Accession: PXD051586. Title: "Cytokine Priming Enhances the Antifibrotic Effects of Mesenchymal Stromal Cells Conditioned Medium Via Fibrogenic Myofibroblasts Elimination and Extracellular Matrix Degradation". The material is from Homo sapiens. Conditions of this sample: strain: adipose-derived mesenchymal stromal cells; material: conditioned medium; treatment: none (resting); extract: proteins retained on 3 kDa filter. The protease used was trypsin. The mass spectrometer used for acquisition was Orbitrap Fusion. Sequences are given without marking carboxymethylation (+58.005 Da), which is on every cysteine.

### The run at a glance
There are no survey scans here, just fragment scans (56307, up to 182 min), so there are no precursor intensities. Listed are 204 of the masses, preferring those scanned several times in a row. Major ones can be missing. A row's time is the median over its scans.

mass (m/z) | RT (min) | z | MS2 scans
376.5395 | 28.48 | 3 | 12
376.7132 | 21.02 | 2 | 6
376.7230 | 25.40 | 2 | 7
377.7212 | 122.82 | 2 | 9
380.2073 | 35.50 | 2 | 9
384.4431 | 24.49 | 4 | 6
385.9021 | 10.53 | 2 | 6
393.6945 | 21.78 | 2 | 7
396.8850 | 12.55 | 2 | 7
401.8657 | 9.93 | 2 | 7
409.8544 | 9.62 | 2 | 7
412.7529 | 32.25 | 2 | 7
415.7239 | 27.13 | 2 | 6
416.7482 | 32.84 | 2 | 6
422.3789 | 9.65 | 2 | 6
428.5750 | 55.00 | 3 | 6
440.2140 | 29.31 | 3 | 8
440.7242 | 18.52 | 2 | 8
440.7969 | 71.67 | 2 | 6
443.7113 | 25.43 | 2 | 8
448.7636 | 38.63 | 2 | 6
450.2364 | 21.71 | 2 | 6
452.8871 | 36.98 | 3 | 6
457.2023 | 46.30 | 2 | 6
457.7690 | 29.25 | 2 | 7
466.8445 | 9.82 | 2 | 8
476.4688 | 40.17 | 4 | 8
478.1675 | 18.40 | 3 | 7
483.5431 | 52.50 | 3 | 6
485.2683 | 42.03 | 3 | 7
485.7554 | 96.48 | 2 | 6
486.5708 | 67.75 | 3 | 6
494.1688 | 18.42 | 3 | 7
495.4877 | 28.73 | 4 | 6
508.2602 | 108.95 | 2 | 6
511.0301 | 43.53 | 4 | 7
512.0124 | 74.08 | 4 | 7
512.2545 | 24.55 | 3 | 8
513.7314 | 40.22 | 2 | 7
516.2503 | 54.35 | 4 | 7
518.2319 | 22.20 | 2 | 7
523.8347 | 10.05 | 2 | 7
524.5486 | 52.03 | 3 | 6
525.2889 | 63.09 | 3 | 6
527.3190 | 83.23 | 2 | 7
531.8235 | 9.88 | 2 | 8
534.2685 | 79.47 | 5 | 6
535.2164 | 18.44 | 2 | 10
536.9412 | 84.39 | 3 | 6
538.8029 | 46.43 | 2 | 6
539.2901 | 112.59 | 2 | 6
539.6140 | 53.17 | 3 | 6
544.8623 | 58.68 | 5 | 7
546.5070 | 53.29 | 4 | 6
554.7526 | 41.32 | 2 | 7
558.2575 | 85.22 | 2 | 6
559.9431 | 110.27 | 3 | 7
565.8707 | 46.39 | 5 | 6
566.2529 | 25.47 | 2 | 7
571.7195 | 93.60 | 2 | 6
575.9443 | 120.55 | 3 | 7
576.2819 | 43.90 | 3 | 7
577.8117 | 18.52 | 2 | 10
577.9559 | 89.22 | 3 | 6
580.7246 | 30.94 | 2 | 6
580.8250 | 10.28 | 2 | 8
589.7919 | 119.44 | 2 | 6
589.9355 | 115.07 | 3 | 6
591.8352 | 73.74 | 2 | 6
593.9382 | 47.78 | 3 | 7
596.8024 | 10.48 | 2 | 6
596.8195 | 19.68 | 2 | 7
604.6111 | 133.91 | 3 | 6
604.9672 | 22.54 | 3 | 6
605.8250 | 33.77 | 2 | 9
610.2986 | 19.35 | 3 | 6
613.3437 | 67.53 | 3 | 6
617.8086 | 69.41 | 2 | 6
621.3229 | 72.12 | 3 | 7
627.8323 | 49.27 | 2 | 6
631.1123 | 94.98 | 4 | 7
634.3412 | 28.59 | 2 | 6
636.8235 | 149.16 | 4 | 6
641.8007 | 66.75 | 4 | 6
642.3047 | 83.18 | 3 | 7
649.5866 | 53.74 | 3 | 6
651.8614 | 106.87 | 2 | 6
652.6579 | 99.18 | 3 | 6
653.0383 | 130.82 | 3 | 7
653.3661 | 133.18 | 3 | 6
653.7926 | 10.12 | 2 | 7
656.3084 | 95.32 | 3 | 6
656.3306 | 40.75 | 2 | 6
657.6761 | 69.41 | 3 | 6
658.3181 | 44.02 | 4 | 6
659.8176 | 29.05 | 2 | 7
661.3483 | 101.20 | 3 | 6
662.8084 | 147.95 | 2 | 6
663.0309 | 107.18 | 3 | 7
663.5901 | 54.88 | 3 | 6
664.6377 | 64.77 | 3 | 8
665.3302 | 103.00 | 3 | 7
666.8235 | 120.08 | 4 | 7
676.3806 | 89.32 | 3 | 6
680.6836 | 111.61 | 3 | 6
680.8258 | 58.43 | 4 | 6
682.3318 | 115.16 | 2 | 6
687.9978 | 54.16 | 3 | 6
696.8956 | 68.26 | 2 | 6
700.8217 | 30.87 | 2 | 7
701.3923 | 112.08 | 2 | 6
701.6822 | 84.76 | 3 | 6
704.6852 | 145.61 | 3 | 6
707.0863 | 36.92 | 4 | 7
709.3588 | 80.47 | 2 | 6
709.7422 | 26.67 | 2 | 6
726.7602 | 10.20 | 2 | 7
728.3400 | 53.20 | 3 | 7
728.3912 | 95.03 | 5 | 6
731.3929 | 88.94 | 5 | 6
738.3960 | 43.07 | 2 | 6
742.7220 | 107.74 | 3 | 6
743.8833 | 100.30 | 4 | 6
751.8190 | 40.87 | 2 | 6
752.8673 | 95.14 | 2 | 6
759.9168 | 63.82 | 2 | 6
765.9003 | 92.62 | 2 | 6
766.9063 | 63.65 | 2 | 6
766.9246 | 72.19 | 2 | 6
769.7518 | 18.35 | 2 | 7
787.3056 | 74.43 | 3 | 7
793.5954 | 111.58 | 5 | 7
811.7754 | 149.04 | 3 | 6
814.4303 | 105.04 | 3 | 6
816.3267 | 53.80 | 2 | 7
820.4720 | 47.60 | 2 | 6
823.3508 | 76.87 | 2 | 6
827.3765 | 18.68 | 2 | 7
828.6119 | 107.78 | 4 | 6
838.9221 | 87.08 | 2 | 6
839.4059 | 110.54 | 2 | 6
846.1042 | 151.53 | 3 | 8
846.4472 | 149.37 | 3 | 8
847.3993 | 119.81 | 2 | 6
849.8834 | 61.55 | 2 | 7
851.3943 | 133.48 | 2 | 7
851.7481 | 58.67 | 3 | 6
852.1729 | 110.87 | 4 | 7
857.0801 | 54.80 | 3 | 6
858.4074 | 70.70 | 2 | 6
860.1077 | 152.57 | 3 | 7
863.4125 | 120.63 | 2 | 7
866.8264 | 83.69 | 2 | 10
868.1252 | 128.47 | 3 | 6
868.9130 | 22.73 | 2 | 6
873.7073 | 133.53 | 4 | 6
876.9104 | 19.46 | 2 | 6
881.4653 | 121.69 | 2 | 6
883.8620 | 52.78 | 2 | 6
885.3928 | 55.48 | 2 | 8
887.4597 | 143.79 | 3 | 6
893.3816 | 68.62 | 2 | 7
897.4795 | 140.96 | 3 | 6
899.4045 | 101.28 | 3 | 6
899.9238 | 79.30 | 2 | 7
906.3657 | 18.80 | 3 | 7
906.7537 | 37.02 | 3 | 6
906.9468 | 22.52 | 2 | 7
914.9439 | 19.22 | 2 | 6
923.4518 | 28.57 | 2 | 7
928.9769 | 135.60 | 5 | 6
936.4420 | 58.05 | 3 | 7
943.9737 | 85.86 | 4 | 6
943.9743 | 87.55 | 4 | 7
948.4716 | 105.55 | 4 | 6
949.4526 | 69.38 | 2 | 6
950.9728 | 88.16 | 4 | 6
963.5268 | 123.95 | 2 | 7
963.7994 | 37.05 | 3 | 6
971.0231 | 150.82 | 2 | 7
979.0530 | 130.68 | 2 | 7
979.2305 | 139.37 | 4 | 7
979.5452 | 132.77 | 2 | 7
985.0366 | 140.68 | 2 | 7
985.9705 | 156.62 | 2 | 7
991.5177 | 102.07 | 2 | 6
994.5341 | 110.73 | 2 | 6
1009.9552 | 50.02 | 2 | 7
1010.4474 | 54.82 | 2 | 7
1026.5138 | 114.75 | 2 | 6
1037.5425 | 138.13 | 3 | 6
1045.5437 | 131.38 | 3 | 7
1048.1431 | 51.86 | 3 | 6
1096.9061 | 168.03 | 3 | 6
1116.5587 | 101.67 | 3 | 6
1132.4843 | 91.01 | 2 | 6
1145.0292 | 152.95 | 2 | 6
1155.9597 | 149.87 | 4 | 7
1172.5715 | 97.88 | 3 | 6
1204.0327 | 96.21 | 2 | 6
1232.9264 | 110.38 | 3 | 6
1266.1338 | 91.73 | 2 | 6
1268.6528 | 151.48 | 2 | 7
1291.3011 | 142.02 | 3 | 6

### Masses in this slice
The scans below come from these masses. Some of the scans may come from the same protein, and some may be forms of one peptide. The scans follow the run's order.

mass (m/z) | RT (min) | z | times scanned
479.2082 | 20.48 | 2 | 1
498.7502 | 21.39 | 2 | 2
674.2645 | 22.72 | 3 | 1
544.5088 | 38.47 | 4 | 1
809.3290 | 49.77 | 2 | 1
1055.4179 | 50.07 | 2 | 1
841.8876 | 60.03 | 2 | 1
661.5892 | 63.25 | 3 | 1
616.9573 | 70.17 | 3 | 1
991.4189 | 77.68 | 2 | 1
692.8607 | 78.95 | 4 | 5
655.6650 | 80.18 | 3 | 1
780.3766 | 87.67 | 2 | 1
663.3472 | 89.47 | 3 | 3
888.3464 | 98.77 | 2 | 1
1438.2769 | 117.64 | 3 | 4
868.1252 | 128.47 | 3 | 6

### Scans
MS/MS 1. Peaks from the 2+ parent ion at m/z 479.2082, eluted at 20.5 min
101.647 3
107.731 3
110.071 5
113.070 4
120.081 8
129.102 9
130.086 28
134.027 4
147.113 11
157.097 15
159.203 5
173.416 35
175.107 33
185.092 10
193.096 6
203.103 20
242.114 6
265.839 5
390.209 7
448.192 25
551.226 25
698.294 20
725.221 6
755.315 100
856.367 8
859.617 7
What it could be: {"TTGFCTNR": "99%"}
From: Collagen alpha-1(XI) chain (COL11A1, P12107)
Assignments: y3 390.209; y4 551.226; y5 698.294; y6 755.315; y7 856.367; b2 203.103; b2-H2O 185.092; b3-H2O 242.114; a2 175.107; imm F 120.081

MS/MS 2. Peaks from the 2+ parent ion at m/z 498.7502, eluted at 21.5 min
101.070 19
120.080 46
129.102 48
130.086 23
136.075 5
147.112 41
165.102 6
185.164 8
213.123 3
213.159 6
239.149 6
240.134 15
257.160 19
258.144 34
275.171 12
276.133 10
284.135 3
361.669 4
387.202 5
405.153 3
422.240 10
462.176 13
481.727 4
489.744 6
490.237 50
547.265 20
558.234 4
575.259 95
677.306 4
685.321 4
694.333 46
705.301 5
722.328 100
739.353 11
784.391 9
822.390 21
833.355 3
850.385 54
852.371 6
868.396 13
What it could be: {"RSCGLFQK": "99%"}
From: Alpha-fetoprotein (AFP, P02771)
Assignments: y1 147.112; y2 275.171; y3 422.240; b3 405.153; b4 462.176; b5 575.259; b6 722.328; b6(2+) 361.669; b7 850.385; y1-H2O 129.102; y1-NH3 130.086; y2-H2O 257.160; y2-NH3 258.144; b5-NH3 558.234; b6-NH3 705.301; b7-NH3 833.355; a5 547.265; a6 694.333; a7 822.390; p-H2O(2+) 489.744; p-NH3(2+) 490.237; FQ internal 276.133; imm Q 101.070; imm F 120.080

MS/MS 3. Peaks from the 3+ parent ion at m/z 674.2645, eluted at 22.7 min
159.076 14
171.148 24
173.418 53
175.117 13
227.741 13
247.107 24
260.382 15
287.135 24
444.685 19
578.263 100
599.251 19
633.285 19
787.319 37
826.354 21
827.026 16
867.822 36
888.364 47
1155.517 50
What it could be: {"TGQCECQPGITGQHCER": "90%"}
From: Laminin subunit gamma-1 (LAMC1, P11047)
Assignments: y1 175.117; y6 787.319; y7 888.364; y7(2+) 444.685; y10 1155.517; y10(2+) 578.263; y14(2+) 867.822; b2 159.076; b3 287.135; y11-H2O(2+) 633.285

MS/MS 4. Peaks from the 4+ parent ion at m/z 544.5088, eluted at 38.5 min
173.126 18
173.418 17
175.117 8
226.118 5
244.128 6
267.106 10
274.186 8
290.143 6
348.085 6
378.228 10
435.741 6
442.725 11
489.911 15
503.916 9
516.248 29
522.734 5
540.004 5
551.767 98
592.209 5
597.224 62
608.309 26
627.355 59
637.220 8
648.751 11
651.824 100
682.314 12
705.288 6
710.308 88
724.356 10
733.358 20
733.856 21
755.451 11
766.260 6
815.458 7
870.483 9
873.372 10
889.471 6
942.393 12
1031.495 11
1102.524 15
What it could be: {"HESENLYSIACDKPQQVR": "99%"}
From: Collagen alpha-2(VI) chain (COL6A2, P12110)
Assignments: y1 175.117; y2 274.186; y5 627.355; y6 755.451; y6(2+) 378.228; y7 870.483; y7(2+) 435.741; y8 1031.495; y8(2+) 516.248; y9 1102.524; y9(2+) 551.767; y10(2+) 608.309; y11(2+) 651.824; y12(2+) 733.358; b2 267.106; b5 597.224; b6 710.308; b7 873.372; y12-H2O(2+) 724.356; b8-H2O 942.393; a6 682.314; p-H2O(4+) 540.004; PQ internal 226.118; DK internal 244.128; ACD internal 348.085; y12(2+) iso1 733.856

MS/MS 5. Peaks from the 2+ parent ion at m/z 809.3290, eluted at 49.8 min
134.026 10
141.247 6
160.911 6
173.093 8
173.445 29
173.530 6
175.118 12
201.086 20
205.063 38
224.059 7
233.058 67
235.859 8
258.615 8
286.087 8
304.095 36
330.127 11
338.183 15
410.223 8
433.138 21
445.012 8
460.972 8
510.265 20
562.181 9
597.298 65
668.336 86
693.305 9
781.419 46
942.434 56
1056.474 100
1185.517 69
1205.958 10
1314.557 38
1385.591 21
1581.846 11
What it could be: {"CAAEENCLASTAYR": "99%"}
From: Protein-lysine 6-oxidase (LOX, P28300)
Assignments: y1 175.118; y2 338.183; y4 510.265; y5 597.298; y6 668.336; y7 781.419; y8 942.434; y9 1056.474; y10 1185.517; y11 1314.557; y12 1385.591; y12(2+) 693.305; b2 233.058; b3 304.095; b4 433.138; b5 562.181; b3-H2O 286.087; a1 134.026; a2 205.063; TA internal 173.093; AE internal 201.086; AEE internal 330.127

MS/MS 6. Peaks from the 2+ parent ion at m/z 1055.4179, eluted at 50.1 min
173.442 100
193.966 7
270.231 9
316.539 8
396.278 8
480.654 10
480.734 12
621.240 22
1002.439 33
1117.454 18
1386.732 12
What it could be: {"LCQCSDNIDPNAVGNCNR": "60%", "other": "40%"}
From: Laminin subunit gamma-1 (LAMC1, P11047), if the peptide is right
Assignments: y5 621.240; y9 1002.439; y10 1117.454

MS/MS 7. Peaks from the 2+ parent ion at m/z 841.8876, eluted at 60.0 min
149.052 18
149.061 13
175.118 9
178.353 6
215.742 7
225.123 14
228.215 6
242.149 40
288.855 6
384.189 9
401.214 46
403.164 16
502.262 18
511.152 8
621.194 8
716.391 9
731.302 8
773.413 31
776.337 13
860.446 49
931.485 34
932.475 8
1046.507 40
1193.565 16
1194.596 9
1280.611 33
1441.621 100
What it could be: {"IQCSFDASGTLTPER": "99%"}
From: Olfactomedin-like protein 3 (OLFML3, Q9NRN5)
Assignments: y1 175.118; y3 401.214; y4 502.262; y6 716.391; y7 773.413; y8 860.446; y9 931.485; y10 1046.507; y12 1280.611; y13 1441.621; b2 242.149; b3 403.164; y3-NH3 384.189; y14-H2O(2+) 776.337; b2-NH3 225.123; CSFD internal 511.152

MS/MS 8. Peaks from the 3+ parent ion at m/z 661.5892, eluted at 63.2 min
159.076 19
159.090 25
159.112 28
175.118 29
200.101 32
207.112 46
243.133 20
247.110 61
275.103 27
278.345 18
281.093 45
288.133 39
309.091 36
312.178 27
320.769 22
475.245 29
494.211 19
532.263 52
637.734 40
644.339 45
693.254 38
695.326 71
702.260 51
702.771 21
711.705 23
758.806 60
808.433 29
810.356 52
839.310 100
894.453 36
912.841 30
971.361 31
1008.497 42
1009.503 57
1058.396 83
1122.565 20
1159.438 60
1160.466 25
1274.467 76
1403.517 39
What it could be: {"ASFCLEDTSCDYGYHR": "99%"}
From: Protein-lysine 6-oxidase (LOX, P28300)
Assignments: y1 175.118; y2 312.178; y3 475.245; y4 532.263; y5 695.326; y6 810.356; y7 971.361; y8 1058.396; y9 1159.438; y10 1274.467; y10(2+) 637.734; y11 1403.517; y11(2+) 702.260; y12(2+) 758.806; y13(2+) 839.310; y14(2+) 912.841; b2 159.076; y11-H2O(2+) 693.254; b3-H2O 288.133; LE internal 243.133; CL-CO internal 247.110; CL internal 275.103; FC-CO internal 281.093; FC internal 309.091

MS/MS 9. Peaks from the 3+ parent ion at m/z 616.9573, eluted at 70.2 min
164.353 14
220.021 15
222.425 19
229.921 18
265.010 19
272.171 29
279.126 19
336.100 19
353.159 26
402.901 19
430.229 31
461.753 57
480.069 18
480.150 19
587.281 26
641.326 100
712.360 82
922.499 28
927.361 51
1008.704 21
What it could be: {"CKDGFFGNPLAPNPADK": "90%"}
From: Laminin subunit gamma-1 (LAMC1, P11047)
Assignments: y4 430.229; y6 641.326; y7 712.360; y9 922.499; y9(2+) 461.753; b8 927.361

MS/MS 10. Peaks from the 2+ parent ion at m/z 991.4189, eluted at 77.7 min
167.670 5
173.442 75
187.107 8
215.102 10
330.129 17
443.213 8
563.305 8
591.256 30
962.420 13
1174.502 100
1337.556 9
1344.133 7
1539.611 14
What it could be: {"DVDIDSYPDEELPCSAR": "90%"}
From: Thrombospondin-4 (THBS4, P35443)
Assignments: y5 591.256; y8 962.420; y10 1174.502; y11 1337.556; y13 1539.611; b2 215.102; b3 330.129; b4 443.213; a2 187.107

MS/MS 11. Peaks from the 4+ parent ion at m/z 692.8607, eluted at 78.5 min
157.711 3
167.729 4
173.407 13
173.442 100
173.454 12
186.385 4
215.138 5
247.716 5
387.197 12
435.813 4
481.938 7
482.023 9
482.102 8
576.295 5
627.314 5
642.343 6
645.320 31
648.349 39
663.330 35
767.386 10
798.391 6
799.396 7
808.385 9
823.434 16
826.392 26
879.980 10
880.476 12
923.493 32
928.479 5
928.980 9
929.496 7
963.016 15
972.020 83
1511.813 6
What it could be: not identified

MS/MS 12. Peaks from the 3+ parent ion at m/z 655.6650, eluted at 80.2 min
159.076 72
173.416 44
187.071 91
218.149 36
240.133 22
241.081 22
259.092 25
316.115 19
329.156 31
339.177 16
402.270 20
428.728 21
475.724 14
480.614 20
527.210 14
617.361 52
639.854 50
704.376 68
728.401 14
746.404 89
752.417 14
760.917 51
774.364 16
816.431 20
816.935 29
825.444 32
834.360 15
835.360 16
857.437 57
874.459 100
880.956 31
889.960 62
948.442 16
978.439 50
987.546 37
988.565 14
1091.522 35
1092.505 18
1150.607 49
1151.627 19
What it could be: {"GEEELQ(deam)KYIQESQALAK": "99%"}
From: Alpha-fetoprotein (AFP, P02771)
Assignments: y2 218.149; y4 402.270; y6 617.361; y7 746.404; y8 874.459; y9 987.546; y10 1150.607; y11(2+) 639.854; y12(2+) 704.376; y13(2+) 760.917; y14(2+) 825.444; y15(2+) 889.960; b2 187.071; b3 316.115; b8 978.439; b9 1091.522; y8-NH3 857.437; y8-H2O(2+) 428.728; y14-H2O(2+) 816.431; y15-H2O(2+) 880.956; a2 159.076; EE-H2O internal 241.081; EE internal 259.092; y14-H2O(2+) iso1 816.935

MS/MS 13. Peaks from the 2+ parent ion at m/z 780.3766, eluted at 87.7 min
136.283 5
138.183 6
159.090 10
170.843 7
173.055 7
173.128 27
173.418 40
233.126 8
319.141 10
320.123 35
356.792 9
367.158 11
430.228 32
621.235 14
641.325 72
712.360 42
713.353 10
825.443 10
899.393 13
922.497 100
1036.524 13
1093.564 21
Relative to scan 9, the neutral mass is about 289.11 Da lighter. Shared peaks include that scan's y4, y6, y7 and y9.
What it could be: {"DGFFGNPLAPNPADK": "99%"}
From: Laminin subunit gamma-1 (LAMC1, P11047)
Assignments: y4 430.228; y6 641.325; y7 712.360; y8 825.443; y9 922.497; y11 1093.564; b2 173.055; b3 320.123; b6-NH3 621.235; FGN internal 319.141

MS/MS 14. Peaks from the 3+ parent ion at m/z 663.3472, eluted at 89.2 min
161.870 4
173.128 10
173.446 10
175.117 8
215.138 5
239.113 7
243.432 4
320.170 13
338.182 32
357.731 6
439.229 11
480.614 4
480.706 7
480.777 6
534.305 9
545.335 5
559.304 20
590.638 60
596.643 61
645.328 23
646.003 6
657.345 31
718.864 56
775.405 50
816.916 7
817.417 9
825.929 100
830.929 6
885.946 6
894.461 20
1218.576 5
What it could be: unassigned

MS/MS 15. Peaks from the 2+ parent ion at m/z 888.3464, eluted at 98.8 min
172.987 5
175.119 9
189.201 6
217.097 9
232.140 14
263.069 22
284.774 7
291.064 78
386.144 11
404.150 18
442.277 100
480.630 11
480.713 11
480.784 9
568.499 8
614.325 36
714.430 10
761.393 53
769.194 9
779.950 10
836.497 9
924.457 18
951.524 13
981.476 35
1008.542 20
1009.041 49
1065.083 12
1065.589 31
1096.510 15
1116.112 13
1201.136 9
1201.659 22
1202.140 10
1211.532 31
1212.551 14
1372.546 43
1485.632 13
What it could be: {"CELCDDGYFGDPLGR": "99%"}
From: Laminin subunit gamma-1 (LAMC1, P11047)
Assignments: y1 175.119; y2 232.140; y4 442.277; y6 614.325; y7 761.393; y8 924.457; y9 981.476; y10 1096.510; y11 1211.532; y12 1372.546; y13 1485.632; b2 291.064; b3 404.150; a2 263.069

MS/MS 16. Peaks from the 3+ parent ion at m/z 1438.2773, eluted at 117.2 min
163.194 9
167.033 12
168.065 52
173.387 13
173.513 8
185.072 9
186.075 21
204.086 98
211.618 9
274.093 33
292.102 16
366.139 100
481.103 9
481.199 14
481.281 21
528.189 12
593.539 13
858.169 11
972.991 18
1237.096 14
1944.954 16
What it could be: not identified

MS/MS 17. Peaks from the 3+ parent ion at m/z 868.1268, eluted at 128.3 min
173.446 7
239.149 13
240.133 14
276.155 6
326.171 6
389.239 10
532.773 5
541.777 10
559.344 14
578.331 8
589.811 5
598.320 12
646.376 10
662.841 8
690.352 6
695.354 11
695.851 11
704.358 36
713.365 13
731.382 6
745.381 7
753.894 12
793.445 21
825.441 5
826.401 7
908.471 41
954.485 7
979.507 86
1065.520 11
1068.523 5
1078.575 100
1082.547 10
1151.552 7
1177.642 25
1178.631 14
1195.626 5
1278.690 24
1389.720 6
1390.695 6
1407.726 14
What it could be: unknown

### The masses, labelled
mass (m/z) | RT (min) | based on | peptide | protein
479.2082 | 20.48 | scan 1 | TTGFCTNR | COL11A1
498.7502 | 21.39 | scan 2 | RSCGLFQK | AFP
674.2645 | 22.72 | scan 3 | TGQCECQPGITGQHCER | LAMC1
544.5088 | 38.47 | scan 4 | HESENLYSIACDKPQQVR | COL6A2
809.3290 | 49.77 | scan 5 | CAAEENCLASTAYR | LOX
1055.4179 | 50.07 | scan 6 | LCQCSDNIDPNAVGNCNR (uncertain) | LAMC1, if the peptide is right
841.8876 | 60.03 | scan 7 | IQCSFDASGTLTPER | OLFML3
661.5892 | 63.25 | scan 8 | ASFCLEDTSCDYGYHR | LOX
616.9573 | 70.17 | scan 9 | CKDGFFGNPLAPNPADK | LAMC1
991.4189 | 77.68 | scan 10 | DVDIDSYPDEELPCSAR | THBS4
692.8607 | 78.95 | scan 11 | unknown | -
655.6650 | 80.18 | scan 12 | GEEELQ(deam)KYIQESQALAK | AFP
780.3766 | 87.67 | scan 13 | DGFFGNPLAPNPADK | LAMC1
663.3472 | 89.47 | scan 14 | unknown | -
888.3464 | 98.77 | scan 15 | CELCDDGYFGDPLGR | LAMC1
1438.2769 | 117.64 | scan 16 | unknown | -
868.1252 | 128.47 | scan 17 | unknown | -

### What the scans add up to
- Scans 2 and 12: 2 peptides of Alpha-fetoprotein (AFP, P02771). These scans cover residues 397-421 of its 609 residues.
- Scans 3, 9, 13 and 15: 4 peptides of Laminin subunit gamma-1 (LAMC1, P11047). These scans cover residues 804-818, 864-880 and 951-967 of its 1609 residues. Scan 6 may belong here too.
- Scans 5 and 8: 2 peptides of Protein-lysine 6-oxidase (LOX, P28300). These scans cover residues 238-251 and 321-336 of its 417 residues.